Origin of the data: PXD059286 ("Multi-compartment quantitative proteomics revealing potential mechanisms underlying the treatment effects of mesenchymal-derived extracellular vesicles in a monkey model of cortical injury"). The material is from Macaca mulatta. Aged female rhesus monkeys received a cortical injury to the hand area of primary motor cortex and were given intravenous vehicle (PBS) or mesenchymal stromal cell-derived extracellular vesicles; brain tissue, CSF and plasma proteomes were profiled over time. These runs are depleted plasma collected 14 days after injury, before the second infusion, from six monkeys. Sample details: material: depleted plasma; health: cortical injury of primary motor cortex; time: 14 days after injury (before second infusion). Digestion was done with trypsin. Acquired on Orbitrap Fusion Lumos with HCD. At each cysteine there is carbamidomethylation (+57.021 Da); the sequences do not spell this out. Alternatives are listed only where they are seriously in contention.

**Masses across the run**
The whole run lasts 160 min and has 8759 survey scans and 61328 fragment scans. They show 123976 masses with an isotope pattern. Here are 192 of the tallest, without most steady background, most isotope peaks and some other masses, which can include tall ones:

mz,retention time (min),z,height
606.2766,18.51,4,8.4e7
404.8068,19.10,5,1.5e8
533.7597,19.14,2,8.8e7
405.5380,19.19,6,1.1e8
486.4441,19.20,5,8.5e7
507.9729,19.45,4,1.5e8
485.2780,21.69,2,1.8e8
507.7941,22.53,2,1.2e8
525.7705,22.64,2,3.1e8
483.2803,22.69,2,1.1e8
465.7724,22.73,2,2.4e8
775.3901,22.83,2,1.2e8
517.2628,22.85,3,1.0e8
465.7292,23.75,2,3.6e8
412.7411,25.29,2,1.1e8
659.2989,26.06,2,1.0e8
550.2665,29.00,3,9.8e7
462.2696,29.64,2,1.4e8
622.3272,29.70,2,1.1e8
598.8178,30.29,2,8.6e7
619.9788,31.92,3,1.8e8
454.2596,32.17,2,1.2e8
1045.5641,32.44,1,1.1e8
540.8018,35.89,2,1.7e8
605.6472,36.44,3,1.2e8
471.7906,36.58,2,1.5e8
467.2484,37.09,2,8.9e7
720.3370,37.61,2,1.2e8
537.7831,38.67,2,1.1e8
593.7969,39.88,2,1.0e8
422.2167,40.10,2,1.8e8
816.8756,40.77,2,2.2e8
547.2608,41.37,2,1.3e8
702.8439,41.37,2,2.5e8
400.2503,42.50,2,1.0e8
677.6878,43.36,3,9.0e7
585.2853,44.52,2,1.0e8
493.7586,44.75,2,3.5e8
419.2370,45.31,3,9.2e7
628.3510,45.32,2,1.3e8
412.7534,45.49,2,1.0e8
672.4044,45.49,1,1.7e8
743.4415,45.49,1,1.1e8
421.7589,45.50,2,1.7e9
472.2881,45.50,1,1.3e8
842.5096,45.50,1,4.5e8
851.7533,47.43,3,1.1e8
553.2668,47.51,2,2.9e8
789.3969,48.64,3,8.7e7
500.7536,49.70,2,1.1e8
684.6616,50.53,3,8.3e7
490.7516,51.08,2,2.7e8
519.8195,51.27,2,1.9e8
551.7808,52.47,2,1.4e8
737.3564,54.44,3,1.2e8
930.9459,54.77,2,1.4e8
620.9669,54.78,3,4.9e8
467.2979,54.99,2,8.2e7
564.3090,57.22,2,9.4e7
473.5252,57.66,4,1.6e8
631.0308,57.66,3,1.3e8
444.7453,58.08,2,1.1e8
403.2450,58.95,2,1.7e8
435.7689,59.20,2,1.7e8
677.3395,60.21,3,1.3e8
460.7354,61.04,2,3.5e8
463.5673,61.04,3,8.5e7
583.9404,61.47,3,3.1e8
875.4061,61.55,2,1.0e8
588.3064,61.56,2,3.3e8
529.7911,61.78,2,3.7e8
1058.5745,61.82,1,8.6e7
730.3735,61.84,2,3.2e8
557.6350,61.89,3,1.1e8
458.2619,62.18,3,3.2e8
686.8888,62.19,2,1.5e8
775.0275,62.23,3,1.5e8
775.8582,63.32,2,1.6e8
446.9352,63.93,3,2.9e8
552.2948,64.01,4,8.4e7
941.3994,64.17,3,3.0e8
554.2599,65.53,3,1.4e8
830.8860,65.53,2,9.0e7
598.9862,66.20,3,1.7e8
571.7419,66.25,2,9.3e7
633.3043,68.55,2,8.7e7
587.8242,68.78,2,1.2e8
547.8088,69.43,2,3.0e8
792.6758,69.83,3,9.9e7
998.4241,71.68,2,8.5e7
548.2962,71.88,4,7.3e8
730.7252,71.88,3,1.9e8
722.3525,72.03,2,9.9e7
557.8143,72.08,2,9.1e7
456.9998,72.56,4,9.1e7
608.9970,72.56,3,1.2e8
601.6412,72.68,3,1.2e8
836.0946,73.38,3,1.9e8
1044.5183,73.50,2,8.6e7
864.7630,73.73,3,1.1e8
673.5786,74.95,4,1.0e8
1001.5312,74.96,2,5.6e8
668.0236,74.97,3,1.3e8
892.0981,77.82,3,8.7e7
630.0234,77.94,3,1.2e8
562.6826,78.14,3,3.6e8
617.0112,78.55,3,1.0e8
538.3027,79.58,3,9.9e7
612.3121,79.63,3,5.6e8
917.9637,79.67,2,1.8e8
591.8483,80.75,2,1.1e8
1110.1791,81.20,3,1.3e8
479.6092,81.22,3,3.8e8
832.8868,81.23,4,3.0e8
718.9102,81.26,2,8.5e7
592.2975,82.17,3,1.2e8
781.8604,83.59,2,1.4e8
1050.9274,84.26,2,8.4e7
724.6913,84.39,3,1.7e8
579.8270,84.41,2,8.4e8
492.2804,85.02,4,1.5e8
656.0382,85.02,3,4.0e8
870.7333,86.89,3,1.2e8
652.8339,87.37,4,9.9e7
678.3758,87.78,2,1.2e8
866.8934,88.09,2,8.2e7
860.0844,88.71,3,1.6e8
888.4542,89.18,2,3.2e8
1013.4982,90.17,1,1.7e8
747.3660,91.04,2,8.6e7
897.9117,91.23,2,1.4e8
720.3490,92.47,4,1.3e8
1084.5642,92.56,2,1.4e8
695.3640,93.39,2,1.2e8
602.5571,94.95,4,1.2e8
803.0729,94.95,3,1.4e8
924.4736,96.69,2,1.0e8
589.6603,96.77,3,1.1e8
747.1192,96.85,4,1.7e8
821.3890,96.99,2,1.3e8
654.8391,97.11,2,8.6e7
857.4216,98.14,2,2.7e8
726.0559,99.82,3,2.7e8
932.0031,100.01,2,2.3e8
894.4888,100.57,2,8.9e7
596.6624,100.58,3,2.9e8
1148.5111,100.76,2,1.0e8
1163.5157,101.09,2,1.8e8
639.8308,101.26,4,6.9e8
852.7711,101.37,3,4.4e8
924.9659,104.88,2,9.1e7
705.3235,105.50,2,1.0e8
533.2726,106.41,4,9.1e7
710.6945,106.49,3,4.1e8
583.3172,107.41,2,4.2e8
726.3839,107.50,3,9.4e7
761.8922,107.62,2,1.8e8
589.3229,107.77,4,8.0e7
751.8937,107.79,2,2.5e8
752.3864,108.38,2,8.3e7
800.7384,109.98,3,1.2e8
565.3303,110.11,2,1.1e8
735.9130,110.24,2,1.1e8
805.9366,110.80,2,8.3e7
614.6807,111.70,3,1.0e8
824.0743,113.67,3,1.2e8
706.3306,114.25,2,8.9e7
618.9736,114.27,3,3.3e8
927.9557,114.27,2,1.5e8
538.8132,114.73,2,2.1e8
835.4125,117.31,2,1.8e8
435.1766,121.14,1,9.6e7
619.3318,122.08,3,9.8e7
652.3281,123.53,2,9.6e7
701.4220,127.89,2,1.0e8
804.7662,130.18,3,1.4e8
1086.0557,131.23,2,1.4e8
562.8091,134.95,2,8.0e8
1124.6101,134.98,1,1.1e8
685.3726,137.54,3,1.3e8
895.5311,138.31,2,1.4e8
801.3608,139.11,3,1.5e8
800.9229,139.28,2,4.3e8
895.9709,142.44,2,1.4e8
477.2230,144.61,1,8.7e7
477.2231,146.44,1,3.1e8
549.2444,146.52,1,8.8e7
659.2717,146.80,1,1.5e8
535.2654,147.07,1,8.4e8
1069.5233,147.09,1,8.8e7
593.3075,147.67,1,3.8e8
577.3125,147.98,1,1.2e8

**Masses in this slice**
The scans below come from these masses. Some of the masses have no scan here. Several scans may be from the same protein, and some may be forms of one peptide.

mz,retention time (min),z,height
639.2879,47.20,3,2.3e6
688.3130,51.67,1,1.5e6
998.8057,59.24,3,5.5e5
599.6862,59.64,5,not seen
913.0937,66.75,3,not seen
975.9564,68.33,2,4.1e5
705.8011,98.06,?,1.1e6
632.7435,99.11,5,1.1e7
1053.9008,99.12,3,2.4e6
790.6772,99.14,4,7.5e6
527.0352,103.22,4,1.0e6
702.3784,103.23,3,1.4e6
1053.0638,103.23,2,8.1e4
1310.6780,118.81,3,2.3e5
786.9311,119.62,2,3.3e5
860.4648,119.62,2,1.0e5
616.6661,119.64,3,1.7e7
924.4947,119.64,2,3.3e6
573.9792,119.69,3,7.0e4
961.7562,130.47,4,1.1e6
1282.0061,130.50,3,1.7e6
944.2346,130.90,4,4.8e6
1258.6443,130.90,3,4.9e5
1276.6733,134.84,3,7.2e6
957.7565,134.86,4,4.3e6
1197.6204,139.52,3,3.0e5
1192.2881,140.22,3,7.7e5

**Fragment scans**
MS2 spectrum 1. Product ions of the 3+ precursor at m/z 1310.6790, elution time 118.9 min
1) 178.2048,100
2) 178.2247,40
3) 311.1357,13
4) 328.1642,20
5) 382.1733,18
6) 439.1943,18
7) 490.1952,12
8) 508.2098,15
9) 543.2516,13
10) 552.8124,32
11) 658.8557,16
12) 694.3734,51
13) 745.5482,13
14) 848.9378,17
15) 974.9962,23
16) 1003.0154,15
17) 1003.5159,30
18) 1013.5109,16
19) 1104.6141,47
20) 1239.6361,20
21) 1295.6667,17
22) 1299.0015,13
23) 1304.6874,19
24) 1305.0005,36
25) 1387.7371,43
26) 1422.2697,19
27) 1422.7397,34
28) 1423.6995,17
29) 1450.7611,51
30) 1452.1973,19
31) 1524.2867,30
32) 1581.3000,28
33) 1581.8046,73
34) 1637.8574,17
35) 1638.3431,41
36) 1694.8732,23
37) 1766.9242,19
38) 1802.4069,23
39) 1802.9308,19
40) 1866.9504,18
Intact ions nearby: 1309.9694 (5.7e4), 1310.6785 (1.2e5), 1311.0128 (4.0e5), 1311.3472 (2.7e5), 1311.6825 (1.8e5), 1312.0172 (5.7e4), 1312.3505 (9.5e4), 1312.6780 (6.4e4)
Top candidate: QAGAAGSLLNFGPGVLSSGQLGPPGPPN[Deamidated]APDHAALHPFRR - 90%
From: Inter-alpha-trypsin inhibitor heavy chain 4 (EGK_11564, G7ML30)
Labelled peaks:
b4-NH3	311.1357
b4	328.1642
b5-NH3	382.1733
b6-NH3	439.1943
b7	543.2516
y9(2+)	552.8124
y11(2+)	658.8557
y12(2+)	694.3734
y15(2+)	848.9378
y19(2+)	1003.0154
y19(2+) iso1	1003.5159
b11-NH3	1013.5109
y9	1104.6141
y25(2+)	1295.6667
parent-H2O(3+)	1304.6874
parent-NH3(3+)	1305.0005
y12	1387.7371
y29(2+)	1450.7611
y30(2+)	1524.2867
y31(2+)	1581.3000
y14-H2O	1581.8046
y32(2+)	1637.8574

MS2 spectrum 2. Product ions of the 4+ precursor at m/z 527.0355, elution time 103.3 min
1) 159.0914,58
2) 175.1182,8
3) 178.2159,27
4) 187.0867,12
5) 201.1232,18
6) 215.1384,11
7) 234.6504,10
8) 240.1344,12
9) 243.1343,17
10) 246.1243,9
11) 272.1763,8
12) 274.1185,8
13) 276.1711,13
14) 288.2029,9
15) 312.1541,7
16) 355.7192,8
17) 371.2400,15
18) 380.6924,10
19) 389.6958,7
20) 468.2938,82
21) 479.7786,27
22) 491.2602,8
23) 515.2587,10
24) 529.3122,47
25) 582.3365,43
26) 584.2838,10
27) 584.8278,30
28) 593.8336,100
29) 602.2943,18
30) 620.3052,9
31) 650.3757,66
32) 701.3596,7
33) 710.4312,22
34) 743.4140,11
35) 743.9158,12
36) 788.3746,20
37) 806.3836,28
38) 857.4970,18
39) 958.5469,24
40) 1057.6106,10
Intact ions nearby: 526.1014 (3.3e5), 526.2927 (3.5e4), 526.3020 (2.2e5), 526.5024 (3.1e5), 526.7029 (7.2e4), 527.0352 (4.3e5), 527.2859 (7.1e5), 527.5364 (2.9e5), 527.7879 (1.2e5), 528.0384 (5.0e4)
Top candidate: EKAGFSWIEVTFKNPPVR - 99%
From: Inter-alpha-trypsin inhibitor heavy chain 4 (EGK_11564, G7ML30)
Labelled peaks:
imm W	159.0914
y1	175.1182
internal-VT	201.1232
internal-IE-CO	215.1384
y4(2+)	234.6504
b2-H2O	240.1344
internal-IE	243.1343
internal-SW-CO	246.1243
internal-SW	274.1185
internal-FK	276.1711
b3-NH3	312.1541
y6(2+)	355.7192
y3	371.2400
y4	468.2938
y8(2+)	479.7786
internal-TFKN	491.2602
b5-H2O	515.2587
y9(2+)	529.3122
y5	582.3365
y10-H2O(2+)	584.8278
y10(2+)	593.8336
b6-H2O	602.2943
b6	620.3052
y11(2+)	650.3757
y6	710.4312
y12(2+)	743.4140
y12(2+) iso1	743.9158
b7-H2O	788.3746
b7	806.3836
y7	857.4970
y8	958.5469
y9	1057.6106

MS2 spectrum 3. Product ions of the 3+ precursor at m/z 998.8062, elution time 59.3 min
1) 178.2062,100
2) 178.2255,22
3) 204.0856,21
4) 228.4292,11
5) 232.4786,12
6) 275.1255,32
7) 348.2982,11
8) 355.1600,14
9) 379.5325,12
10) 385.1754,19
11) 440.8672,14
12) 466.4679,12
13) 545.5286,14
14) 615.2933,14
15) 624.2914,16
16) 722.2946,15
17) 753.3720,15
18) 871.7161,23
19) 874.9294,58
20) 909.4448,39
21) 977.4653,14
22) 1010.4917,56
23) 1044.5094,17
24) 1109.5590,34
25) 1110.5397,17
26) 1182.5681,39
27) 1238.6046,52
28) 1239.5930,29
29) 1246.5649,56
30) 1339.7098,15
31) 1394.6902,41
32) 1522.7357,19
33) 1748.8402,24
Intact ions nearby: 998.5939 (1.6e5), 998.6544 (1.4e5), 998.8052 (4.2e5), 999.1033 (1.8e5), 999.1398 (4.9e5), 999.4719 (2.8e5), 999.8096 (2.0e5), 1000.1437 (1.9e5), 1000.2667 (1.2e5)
Top candidate: HHQGPM[Oxidation]NLLSDPEQGVEVTGQYEREK - 90%
From: Inter-alpha-trypsin inhibitor heavy chain 4 (EGK_11564, G7ML30)
Labelled peaks:
b2	275.1255
internal-PEQ	355.1600
b3-H2O	385.1754
y13-NH3(2+)	753.3720
y15(2+)	874.9294
y7	909.4448
y8	1010.4917
b9	1044.5094
y9	1109.5590
b11-CH4SO	1182.5681
y10	1238.6046
b11	1246.5649
y12	1394.6902
y15	1748.8402

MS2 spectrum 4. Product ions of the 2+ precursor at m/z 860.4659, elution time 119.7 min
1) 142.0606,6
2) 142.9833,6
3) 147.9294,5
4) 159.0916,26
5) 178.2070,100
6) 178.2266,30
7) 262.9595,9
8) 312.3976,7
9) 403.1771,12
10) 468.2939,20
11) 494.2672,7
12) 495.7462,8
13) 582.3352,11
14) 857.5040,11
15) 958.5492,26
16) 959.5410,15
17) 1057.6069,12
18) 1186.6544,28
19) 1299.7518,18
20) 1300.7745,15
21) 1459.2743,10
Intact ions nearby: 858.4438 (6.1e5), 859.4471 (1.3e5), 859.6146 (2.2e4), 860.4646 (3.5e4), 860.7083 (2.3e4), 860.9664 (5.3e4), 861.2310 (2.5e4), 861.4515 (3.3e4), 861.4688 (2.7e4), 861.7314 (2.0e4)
Against scan 2, this peptide measures about 385.20 Da lighter. The peaks in common include scan 2's y4, y5, y7, y8 and y9.
Top candidate: FSWIEVTFKNPPVR - 99%
From: Inter-alpha-trypsin inhibitor heavy chain 4 (EGK_11564, G7ML30)
Labelled peaks:
imm W	159.0916
b3-H2O	403.1771
y4	468.2939
y5	582.3352
y7	857.5040
y8	958.5492
y9	1057.6069
y10	1186.6544
y11	1299.7518

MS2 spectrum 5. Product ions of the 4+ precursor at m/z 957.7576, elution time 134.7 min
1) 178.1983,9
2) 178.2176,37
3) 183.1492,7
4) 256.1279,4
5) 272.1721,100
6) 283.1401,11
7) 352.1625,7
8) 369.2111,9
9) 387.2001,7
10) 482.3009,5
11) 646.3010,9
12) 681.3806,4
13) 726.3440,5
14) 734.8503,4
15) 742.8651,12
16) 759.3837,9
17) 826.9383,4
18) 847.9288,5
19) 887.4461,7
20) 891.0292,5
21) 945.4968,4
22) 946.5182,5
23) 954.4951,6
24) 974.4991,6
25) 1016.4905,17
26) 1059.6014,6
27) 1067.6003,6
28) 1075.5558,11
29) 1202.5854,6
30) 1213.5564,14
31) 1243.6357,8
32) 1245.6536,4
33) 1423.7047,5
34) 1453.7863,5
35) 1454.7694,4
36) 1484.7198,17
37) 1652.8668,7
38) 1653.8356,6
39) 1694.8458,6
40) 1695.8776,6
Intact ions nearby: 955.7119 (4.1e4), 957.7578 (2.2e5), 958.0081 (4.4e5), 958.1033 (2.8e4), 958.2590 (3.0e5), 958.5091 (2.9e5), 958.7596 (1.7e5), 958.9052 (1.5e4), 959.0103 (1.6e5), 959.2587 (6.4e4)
Top candidate: IKEATMTAQTPAPIQAPSAILPLPGQSVEQLCVDPR - 90%
From: Inter-alpha-trypsin inhibitor heavy chain 4 (EGK_11564, G7ML30)
Labelled peaks:
internal-APS	256.1279
y2	272.1721
internal-PGQ	283.1401
internal-PSAI	369.2111
y3	387.2001
internal-PSAIL	482.3009
y5	646.3010
y13(2+)	742.8651
y6	759.3837
b16(2+)	826.9383
y15(2+)	847.9288
y7	887.4461
b19-H2O(2+)	945.4968
b19(2+)	954.4951
b9	974.4991
y8	1016.4905
b21(2+)	1067.6003
b10	1075.5558
y10	1202.5854
b12	1243.6357
b14	1453.7863
y13	1484.7198
b16	1652.8668
y15	1694.8458

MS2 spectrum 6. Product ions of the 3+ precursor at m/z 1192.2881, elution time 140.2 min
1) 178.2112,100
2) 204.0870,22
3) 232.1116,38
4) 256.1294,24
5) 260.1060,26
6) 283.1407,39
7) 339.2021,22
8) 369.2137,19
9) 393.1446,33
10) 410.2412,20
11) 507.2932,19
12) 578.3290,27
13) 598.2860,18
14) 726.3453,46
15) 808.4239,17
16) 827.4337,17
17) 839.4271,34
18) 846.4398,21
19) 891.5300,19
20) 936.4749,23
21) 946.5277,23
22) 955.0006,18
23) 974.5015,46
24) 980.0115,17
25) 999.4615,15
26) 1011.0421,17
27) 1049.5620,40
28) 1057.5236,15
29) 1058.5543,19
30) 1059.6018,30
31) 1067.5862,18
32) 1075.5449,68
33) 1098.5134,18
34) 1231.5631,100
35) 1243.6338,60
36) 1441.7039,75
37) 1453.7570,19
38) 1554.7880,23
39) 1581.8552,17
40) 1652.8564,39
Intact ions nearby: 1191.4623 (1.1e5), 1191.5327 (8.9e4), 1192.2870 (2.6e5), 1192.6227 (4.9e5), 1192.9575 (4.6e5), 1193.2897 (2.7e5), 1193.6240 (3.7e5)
Against scan 5, the neutral mass is about 253.16 Da lighter. The peaks in common include scan 5's b9, b10, b12, b16 and b21(2+). Shifted by that mass: that scan's y5 to 393.1446 (y3 here), y13 to 1231.5631 (y11 here), y15 to 1441.7039 (y13 here).
Top candidate: IKEATMTAQTPAPIQAPSAILPLPGQSVEQLCVD - 90%
From: Inter-alpha-trypsin inhibitor heavy chain 4 (EGK_11564, G7ML30)
Labelled peaks:
internal-CV-CO	232.1116
internal-APS	256.1294
internal-CV	260.1060
internal-PGQ	283.1407
internal-PIQ	339.2021
internal-PSAI	369.2137
y3	393.1446
internal-APIQ	410.2412
internal-PAPIQ	507.2932
internal-PAPIQA	578.3290
internal-PGQSVE	598.2860
b8	846.4398
b9	974.5015
b20(2+)	1011.0421
b10-H2O	1057.5236
b21(2+)	1067.5862
b10	1075.5449
y11	1231.5631
b12	1243.6338
y13	1441.7039
y14	1554.7880
b16	1652.8564

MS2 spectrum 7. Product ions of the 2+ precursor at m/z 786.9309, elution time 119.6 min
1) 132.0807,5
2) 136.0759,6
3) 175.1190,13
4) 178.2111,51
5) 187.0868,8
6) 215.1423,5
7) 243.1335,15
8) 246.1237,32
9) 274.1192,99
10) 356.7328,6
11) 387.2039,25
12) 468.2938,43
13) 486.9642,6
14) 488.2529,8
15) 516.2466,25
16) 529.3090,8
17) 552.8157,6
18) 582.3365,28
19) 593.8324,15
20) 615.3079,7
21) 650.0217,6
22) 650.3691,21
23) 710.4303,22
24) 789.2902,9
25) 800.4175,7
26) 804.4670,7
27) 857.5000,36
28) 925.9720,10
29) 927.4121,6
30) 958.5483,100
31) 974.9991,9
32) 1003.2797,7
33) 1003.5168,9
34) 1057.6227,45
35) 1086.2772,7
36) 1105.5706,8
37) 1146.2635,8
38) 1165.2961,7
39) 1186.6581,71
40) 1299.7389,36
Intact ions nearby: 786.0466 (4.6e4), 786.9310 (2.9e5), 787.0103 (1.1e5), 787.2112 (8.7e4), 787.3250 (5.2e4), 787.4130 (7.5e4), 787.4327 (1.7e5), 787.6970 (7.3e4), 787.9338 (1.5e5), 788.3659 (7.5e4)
Compared with scan 4, the neutral mass is about 147.07 Da lighter. The two peak together, so the shorter may have broken off the longer in the ion source. The peaks in common include scan 4's y4, y5, y7, y8, y9, y10 and y11.
Top candidate: SWIEVTFKNPPVR - 99%
From: Inter-alpha-trypsin inhibitor heavy chain 4 (EGK_11564, G7ML30)
Labelled peaks:
y1	175.1190
internal-IE	243.1335
a2	246.1237
b2	274.1192
b3	387.2039
y4	468.2938
a4	488.2529
b4	516.2466
y9(2+)	529.3090
y5	582.3365
y10(2+)	593.8324
b5	615.3079
y11(2+)	650.3691
y6	710.4303
y7	857.5000
y8	958.5483
y9	1057.6227
b9	1105.5706
y10	1186.6581
y11	1299.7389

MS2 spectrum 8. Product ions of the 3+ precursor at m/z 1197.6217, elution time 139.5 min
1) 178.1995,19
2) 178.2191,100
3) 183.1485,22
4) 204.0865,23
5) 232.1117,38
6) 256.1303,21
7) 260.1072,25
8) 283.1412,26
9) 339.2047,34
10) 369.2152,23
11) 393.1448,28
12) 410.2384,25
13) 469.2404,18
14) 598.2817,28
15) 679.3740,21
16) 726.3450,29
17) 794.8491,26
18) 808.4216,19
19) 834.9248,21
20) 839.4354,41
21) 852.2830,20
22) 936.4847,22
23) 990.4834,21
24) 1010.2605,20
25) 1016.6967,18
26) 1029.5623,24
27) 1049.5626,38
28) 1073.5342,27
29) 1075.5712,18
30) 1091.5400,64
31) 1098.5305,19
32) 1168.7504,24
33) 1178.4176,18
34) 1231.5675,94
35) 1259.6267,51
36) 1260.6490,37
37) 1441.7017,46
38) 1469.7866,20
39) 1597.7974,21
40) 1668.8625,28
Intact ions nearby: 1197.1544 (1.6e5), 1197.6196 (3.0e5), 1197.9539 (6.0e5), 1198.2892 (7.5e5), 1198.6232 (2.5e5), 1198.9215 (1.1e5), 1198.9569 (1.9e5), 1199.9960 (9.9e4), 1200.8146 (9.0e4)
Against scan 6, the neutral mass is about 16.00 Da heavier. Recurring here: that scan's y3, y11 and y13. Moved by the same mass, divided by the ion's charge: scan 6's b9 to 990.4834, b10 to 1091.5400, b12 to 1259.6267, b16 to 1668.8625, b21(2+) to 1075.5712.
Top candidate: IKEATM[Oxidation]TAQTPAPIQAPSAILPLPGQSVEQLCVD - 90%
From: Inter-alpha-trypsin inhibitor heavy chain 4 (EGK_11564, G7ML30)
Labelled peaks:
internal-APS	256.1303
internal-PGQ	283.1412
internal-PIQ	339.2047
internal-PSAI	369.2152
y3	393.1448
internal-APIQ	410.2384
internal-PGQSV	469.2404
internal-PGQSVE	598.2817
b16(2+)	834.9248
b9	990.4834
b10-H2O	1073.5342
b21(2+)	1075.5712
b10	1091.5400
y11	1231.5675
b12	1259.6267
y13	1441.7017
b14	1469.7866
b15	1597.7974
b16	1668.8625

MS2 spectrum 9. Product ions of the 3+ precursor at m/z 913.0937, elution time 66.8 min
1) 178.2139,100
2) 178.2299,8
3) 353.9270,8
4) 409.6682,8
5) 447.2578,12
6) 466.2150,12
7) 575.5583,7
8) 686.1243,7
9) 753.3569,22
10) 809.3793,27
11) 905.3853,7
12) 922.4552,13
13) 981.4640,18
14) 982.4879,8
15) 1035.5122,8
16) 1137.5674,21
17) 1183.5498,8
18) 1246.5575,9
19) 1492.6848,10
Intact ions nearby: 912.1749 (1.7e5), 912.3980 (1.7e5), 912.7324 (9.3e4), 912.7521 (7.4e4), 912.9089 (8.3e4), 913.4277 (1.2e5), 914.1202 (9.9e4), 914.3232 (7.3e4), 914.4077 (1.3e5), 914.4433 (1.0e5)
Relative to scan 3, the neutral mass is about 257.14 Da lighter. Shared peaks include that scan's b11. Moved by the same mass: that scan's y8 to 753.3569 (y6 here), y10 to 981.4640 (y8 here), y12 to 1137.5674 (y10 here).
Top candidate: HHQGPM[Oxidation]NLLSDPEQGVEVTGQYER - 90%
From: Inter-alpha-trypsin inhibitor heavy chain 4 (EGK_11564, G7ML30)
Labelled peaks:
b7(2+)	409.6682
b8(2+)	466.2150
y6	753.3569
y8	981.4640
y10	1137.5674
b11	1246.5575

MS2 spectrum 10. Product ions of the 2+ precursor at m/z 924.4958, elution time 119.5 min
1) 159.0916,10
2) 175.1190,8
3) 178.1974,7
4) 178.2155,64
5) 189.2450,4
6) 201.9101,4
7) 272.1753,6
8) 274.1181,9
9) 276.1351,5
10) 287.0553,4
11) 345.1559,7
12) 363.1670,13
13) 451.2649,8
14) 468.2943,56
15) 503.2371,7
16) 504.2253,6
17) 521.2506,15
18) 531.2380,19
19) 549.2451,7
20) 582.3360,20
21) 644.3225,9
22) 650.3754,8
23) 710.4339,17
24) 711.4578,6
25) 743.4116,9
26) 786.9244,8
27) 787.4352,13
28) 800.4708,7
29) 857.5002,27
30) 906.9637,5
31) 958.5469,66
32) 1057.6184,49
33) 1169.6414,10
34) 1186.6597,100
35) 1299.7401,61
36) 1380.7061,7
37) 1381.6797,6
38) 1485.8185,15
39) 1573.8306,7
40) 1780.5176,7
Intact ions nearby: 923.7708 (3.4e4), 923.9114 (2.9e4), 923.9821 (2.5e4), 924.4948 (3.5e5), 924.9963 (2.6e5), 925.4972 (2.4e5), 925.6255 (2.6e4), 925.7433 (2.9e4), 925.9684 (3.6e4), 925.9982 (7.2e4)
Compared with scan 4, this peptide measures about 128.06 Da heavier. The two peak together, so the shorter may have broken off the longer in the ion source. The peaks in common include scan 4's y4, y5, y7, y8, y9, y10 and y11.
Top candidate: AGFSWIEVTFKNPPVR - 99%
From: Inter-alpha-trypsin inhibitor heavy chain 4 (EGK_11564, G7ML30)
Labelled peaks:
imm W	159.0916
y1	175.1190
internal-SW	274.1181
b3	276.1351
b4-H2O	345.1559
b4	363.1670
y4-NH3	451.2649
y4	468.2943
a5	521.2506
b5-H2O	531.2380
b5	549.2451
y5	582.3360
b6-H2O	644.3225
y11(2+)	650.3754
y6	710.4339
y12(2+)	743.4116
y13(2+)	786.9244
y7	857.5002
y8	958.5469
y9	1057.6184
y10-NH3	1169.6414
y10	1186.6597
y11	1299.7401
b12	1380.7061
y12	1485.8185

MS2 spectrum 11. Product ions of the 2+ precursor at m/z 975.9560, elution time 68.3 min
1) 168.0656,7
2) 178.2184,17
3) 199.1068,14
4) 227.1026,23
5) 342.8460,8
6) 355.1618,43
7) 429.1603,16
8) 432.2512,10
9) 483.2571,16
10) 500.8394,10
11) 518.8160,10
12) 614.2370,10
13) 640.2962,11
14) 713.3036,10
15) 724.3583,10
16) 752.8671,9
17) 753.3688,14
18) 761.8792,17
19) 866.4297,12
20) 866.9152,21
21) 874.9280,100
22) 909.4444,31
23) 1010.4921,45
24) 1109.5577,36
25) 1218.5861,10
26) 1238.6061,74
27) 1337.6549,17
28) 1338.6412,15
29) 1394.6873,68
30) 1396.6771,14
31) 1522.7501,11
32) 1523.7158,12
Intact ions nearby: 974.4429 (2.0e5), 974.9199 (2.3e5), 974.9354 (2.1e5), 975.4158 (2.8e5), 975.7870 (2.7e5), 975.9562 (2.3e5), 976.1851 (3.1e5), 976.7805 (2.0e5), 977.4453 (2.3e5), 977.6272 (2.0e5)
Compared with scan 3, the neutral mass is about 1043.50 Da lighter. Shared peaks include scan 3's y7, y8, y9, y10, y12 and y15(2+).
Top candidate: SDPEQGVEVTGQYEREK - 99%
From: Inter-alpha-trypsin inhibitor heavy chain 4 (EGK_11564, G7ML30)
Labelled peaks:
internal-PE-CO	199.1068
internal-PE	227.1026
internal-PEQ	355.1618
b4	429.1603
y3	432.2512
b6	614.2370
internal-PEQGVE	640.2962
b7	713.3036
y5	724.3583
y13-H2O(2+)	752.8671
y13-NH3(2+)	753.3688
y13(2+)	761.8792
y15-NH3(2+)	866.4297
y15(2+)	874.9280
y7	909.4444
y8	1010.4921
y9	1109.5577
y10	1238.6061
y11	1337.6549
y12	1394.6873
y13	1522.7501

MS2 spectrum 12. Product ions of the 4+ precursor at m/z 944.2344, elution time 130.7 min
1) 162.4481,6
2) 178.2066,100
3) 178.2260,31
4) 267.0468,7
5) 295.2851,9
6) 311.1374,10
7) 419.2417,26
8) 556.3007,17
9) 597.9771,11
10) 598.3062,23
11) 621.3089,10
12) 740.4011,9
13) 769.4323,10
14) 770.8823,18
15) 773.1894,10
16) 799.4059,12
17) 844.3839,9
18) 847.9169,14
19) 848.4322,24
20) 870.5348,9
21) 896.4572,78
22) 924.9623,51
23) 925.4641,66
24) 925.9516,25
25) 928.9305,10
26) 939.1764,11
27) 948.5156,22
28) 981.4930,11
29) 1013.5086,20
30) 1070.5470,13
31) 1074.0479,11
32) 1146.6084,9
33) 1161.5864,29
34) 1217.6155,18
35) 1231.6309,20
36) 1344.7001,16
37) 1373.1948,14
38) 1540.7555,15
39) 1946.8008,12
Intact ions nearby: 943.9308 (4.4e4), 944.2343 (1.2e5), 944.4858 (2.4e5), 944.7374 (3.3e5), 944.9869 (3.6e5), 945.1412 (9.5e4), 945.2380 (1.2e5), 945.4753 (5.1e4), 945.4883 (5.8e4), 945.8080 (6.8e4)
Compared with scan 1, the neutral mass is about 156.11 Da lighter. Shifted by that mass, divided by the ion's charge: scan 1's y9 to 948.5156 (y8 here), y12 to 1231.6309 (y11 here), y15(2+) to 770.8823 (y14(2+) here), y19(2+) to 924.9623 (y18(2+) here), y25(2+) to 1217.6155 (y24(2+) here).
Top candidate: QAGAAGSLLNFGPGVLSSGQLGPPGPPN[Deamidated]APDHAALHPFR - 75%
From: Inter-alpha-trypsin inhibitor heavy chain 4 (EGK_11564, G7ML30), if the peptide is right
Labelled peaks:
b4-NH3	311.1374
y3	419.2417
y4	556.3007
y17(3+)	597.9771
y17(3+) iso1	598.3062
b9	769.4323
y14(2+)	770.8823
y15(2+)	799.4059
y16(2+)	847.9169
y17(2+)	896.4572
y18(2+)	924.9623
y18(2+) iso1	925.4641
y8	948.5156
y19(2+)	981.4930
b11-NH3	1013.5086
b12-NH3	1070.5470
y21(2+)	1074.0479
y24(2+)	1217.6155
y11	1231.6309
y14	1540.7555

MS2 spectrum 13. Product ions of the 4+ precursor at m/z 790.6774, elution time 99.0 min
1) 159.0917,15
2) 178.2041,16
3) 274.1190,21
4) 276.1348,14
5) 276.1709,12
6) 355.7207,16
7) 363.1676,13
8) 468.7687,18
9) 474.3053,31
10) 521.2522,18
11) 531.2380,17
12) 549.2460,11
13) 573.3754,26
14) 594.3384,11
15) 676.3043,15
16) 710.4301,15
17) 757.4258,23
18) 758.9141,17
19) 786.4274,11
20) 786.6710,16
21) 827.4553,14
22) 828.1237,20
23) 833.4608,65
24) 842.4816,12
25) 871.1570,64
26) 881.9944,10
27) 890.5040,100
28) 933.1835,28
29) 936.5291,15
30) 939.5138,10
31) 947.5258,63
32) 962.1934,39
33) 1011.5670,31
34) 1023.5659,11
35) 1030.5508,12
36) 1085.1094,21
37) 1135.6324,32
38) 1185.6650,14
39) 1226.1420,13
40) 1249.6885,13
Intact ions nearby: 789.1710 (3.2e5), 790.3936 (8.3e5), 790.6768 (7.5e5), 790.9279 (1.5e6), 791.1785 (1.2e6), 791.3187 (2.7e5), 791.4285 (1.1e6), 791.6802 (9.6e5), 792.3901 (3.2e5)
Relative to scan 10, this peptide measures about 1311.70 Da heavier. The peaks in common include that scan's b3, b4 and b5.
Top candidate: AGFSWIEVTFKNPPVRVHASPEHVVVTR - 99%
From: Inter-alpha-trypsin inhibitor heavy chain 4 (EGK_11564, G7ML30)
Labelled peaks:
imm W	159.0917
internal-SW	274.1190
b3	276.1348
y2	276.1709
y6(2+)	355.7207
b4	363.1676
y8(2+)	468.7687
y4	474.3053
a5	521.2522
b5-H2O	531.2380
b5	549.2460
y5	573.3754
y6	710.4301
y20(3+)	757.4258
parent-NH3(4+)	786.4274
parent-NH3(4+) iso1	786.6710
y22(3+)	833.4608
y23(3+)	871.1570
y16-NH3(2+)	881.9944
y16(2+)	890.5040
y24(3+)	933.1835
y8	936.5291
y17(2+)	947.5258
b26(3+)	962.1934
y18(2+)	1011.5670
y9	1023.5659
y19(2+)	1085.1094
y20(2+)	1135.6324
y22(2+)	1249.6885

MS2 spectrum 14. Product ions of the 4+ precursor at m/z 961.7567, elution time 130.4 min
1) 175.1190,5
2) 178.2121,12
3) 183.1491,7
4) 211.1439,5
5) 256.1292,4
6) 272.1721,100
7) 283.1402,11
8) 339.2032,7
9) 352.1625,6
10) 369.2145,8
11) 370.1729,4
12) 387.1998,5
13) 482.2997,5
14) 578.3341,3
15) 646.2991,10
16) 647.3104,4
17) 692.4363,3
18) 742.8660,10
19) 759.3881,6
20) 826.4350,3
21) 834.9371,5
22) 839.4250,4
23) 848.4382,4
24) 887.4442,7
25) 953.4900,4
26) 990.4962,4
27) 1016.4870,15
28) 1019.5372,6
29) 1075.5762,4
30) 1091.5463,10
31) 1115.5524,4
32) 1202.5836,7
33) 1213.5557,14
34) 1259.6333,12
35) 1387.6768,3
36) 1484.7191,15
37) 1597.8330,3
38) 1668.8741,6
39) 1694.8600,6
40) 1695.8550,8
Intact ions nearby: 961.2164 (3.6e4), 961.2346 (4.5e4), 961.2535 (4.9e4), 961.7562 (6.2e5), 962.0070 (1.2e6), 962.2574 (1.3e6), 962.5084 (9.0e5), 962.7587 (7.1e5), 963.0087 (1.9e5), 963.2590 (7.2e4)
Relative to scan 5, this peptide measures about 16.00 Da heavier. Shared peaks include that scan's y5, y6, y7, y8, y10, y13, y13(2+) and y15. Shifted by that mass, divided by the ion's charge: that scan's b9 to 990.4962, b10 to 1091.5463, b12 to 1259.6333, b16 to 1668.8741, b16(2+) to 834.9371.
Top candidate: IKEATM[Oxidation]TAQTPAPIQAPSAILPLPGQSVEQLCVDPR - 90%
From: Inter-alpha-trypsin inhibitor heavy chain 4 (EGK_11564, G7ML30)
Labelled peaks:
y1	175.1190
internal-PI-CO	183.1491
internal-PI	211.1439
internal-APS	256.1292
y2	272.1721
internal-PGQ	283.1402
internal-PIQ	339.2032
internal-PSAI	369.2145
y3-NH3	370.1729
y3	387.1998
internal-PSAIL	482.2997
internal-PAPIQA	578.3341
y5	646.2991
y13(2+)	742.8660
y6	759.3881
b16(2+)	834.9371
y15-NH3(2+)	839.4250
y7	887.4442
b19-H2O(2+)	953.4900
b9	990.4962
y8	1016.4870
b21(2+)	1075.5762
b10	1091.5463
y9	1115.5524
y10	1202.5836
b12	1259.6333
y12	1387.6768
y13	1484.7191
b15	1597.8330
b16	1668.8741
y15	1694.8600
y15 iso1	1695.8550

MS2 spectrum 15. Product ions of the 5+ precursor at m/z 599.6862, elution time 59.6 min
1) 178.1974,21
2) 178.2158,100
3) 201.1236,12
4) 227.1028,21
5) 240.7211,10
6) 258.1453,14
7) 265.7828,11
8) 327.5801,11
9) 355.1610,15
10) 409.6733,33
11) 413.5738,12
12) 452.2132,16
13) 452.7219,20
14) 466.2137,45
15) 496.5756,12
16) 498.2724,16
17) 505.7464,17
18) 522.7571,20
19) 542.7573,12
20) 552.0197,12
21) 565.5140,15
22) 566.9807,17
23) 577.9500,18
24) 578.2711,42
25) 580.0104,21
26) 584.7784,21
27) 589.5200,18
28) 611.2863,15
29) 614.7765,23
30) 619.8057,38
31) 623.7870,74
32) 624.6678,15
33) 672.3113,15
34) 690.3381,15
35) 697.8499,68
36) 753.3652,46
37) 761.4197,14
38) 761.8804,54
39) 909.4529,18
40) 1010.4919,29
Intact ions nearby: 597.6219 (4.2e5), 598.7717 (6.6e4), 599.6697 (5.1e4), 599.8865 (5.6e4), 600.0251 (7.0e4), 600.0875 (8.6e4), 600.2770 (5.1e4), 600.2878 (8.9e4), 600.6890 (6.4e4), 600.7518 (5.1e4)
Relative to scan 9, this peptide measures about 257.14 Da heavier. The peaks in common include that scan's b7(2+) and b8(2+). Shifted by that mass: scan 9's y6 to 1010.4919 (y8 here).
Top candidate: HHQGPM[Oxidation]NLLSDPEQGVEVTGQYEREK - 90%
From: Inter-alpha-trypsin inhibitor heavy chain 4 (EGK_11564, G7ML30)
Labelled peaks:
internal-LS	201.1236
internal-PE	227.1028
y2-H2O	258.1453
internal-PEQ	355.1610
b7(2+)	409.6733
b8(2+)	466.2137
y8(2+)	505.7464
b9(2+)	522.7571
y10-NH3(2+)	611.2863
b11-H2O(2+)	614.7765
y10(2+)	619.8057
b11(2+)	623.7870
b12(2+)	672.3113
y12(2+)	697.8499
y13-NH3(2+)	753.3652
y13(2+)	761.8804
y7	909.4529
y8	1010.4919

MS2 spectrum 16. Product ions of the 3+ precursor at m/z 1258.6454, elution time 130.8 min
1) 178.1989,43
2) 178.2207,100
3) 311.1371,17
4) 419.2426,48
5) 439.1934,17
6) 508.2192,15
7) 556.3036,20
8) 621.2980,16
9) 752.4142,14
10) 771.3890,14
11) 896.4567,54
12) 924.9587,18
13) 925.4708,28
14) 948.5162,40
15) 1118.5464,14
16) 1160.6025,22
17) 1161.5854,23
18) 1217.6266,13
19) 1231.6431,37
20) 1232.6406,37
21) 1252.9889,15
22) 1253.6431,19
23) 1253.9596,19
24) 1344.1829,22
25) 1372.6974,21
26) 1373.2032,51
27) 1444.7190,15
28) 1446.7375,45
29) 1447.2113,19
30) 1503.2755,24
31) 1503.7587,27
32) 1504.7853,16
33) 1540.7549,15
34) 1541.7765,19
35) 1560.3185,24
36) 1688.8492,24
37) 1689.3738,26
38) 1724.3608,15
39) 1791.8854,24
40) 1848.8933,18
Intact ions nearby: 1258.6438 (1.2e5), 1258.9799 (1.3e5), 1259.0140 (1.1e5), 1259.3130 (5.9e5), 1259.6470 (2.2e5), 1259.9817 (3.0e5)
Compared with scan 1, the neutral mass is about 156.10 Da lighter. Moved by the same mass, divided by the ion's charge: that scan's y9 to 948.5162 (y8 here), y12 to 1231.6431 (y11 here), y19(2+) to 924.9587 (y18(2+) here), y25(2+) to 1217.6266 (y24(2+) here), y29(2+) to 1372.6974 (y28(2+) here).
Top candidate: QAGAAGSLLNFGPGVLSSGQLGPPGPPN[Deamidated]APDHAALHPFR - 85%
From: Inter-alpha-trypsin inhibitor heavy chain 4 (EGK_11564, G7ML30)
Labelled peaks:
b4-NH3	311.1371
y3	419.2426
b6-NH3	439.1934
y4	556.3036
y17(2+)	896.4567
y18(2+)	924.9587
y8	948.5162
y10	1160.6025
y24(2+)	1217.6266
y11	1231.6431
y11 iso1	1232.6406
parent-NH3(3+)	1252.9889
y27(2+)	1344.1829
y28(2+)	1372.6974
y28(2+) iso1	1373.2032
y30(2+)	1503.2755
y14	1540.7549
y17	1791.8854
y18	1848.8933

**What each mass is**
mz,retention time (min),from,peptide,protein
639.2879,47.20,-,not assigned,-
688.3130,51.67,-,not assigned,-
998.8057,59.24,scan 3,HHQGPM[Oxidation]NLLSDPEQGVEVTGQYEREK,Inter-alpha-trypsin inhibitor heavy chain 4 (G7ML30)
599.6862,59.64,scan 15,HHQGPM[Oxidation]NLLSDPEQGVEVTGQYEREK,Inter-alpha-trypsin inhibitor heavy chain 4 (G7ML30)
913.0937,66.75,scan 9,HHQGPM[Oxidation]NLLSDPEQGVEVTGQYER,Inter-alpha-trypsin inhibitor heavy chain 4 (G7ML30)
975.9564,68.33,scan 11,SDPEQGVEVTGQYEREK,Inter-alpha-trypsin inhibitor heavy chain 4 (G7ML30)
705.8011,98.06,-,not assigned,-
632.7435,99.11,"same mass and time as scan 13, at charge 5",AGFSWIEVTFKNPPVRVHASPEHVVVTR,Inter-alpha-trypsin inhibitor heavy chain 4 (G7ML30)
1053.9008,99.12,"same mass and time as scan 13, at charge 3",AGFSWIEVTFKNPPVRVHASPEHVVVTR,Inter-alpha-trypsin inhibitor heavy chain 4 (G7ML30)
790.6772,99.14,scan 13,AGFSWIEVTFKNPPVRVHASPEHVVVTR,Inter-alpha-trypsin inhibitor heavy chain 4 (G7ML30)
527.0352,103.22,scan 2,EKAGFSWIEVTFKNPPVR,Inter-alpha-trypsin inhibitor heavy chain 4 (G7ML30)
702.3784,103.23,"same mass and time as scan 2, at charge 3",EKAGFSWIEVTFKNPPVR,Inter-alpha-trypsin inhibitor heavy chain 4 (G7ML30)
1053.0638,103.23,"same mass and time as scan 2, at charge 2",EKAGFSWIEVTFKNPPVR,Inter-alpha-trypsin inhibitor heavy chain 4 (G7ML30)
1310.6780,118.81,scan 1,QAGAAGSLLNFGPGVLSSGQLGPPGPPN[Deamidated]APDHAALHPFRR,Inter-alpha-trypsin inhibitor heavy chain 4 (G7ML30)
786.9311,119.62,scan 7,SWIEVTFKNPPVR,Inter-alpha-trypsin inhibitor heavy chain 4 (G7ML30)
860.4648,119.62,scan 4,FSWIEVTFKNPPVR,Inter-alpha-trypsin inhibitor heavy chain 4 (G7ML30)
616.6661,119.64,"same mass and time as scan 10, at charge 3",AGFSWIEVTFKNPPVR,Inter-alpha-trypsin inhibitor heavy chain 4 (G7ML30)
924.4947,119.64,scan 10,AGFSWIEVTFKNPPVR,Inter-alpha-trypsin inhibitor heavy chain 4 (G7ML30)
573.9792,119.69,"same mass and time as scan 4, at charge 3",FSWIEVTFKNPPVR,Inter-alpha-trypsin inhibitor heavy chain 4 (G7ML30)
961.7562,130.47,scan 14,IKEATM[Oxidation]TAQTPAPIQAPSAILPLPGQSVEQLCVDPR,Inter-alpha-trypsin inhibitor heavy chain 4 (G7ML30)
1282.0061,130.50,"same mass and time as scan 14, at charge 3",IKEATM[Oxidation]TAQTPAPIQAPSAILPLPGQSVEQLCVDPR,Inter-alpha-trypsin inhibitor heavy chain 4 (G7ML30)
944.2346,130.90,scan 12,QAGAAGSLLNFGPGVLSSGQLGPPGPPN[Deamidated]APDHAALHPFR (uncertain),"Inter-alpha-trypsin inhibitor heavy chain 4 (G7ML30), if the peptide is right"
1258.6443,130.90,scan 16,QAGAAGSLLNFGPGVLSSGQLGPPGPPN[Deamidated]APDHAALHPFR,Inter-alpha-trypsin inhibitor heavy chain 4 (G7ML30)
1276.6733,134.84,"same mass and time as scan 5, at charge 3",IKEATMTAQTPAPIQAPSAILPLPGQSVEQLCVDPR,Inter-alpha-trypsin inhibitor heavy chain 4 (G7ML30)
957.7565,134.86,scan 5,IKEATMTAQTPAPIQAPSAILPLPGQSVEQLCVDPR,Inter-alpha-trypsin inhibitor heavy chain 4 (G7ML30)
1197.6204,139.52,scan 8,IKEATM[Oxidation]TAQTPAPIQAPSAILPLPGQSVEQLCVD,Inter-alpha-trypsin inhibitor heavy chain 4 (G7ML30)
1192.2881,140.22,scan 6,IKEATMTAQTPAPIQAPSAILPLPGQSVEQLCVD,Inter-alpha-trypsin inhibitor heavy chain 4 (G7ML30)

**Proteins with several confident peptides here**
- Scans 1, 2, 3, 4, 5, 6, 7, 8, 9, 10, 11, 13, 14, 15 and 16: 12 peptides of Inter-alpha-trypsin inhibitor heavy chain 4 (EGK_11564, G7ML30). These scans cover residues 650-689 and 717-806 of its 931 residues. Scan 12 may belong here too.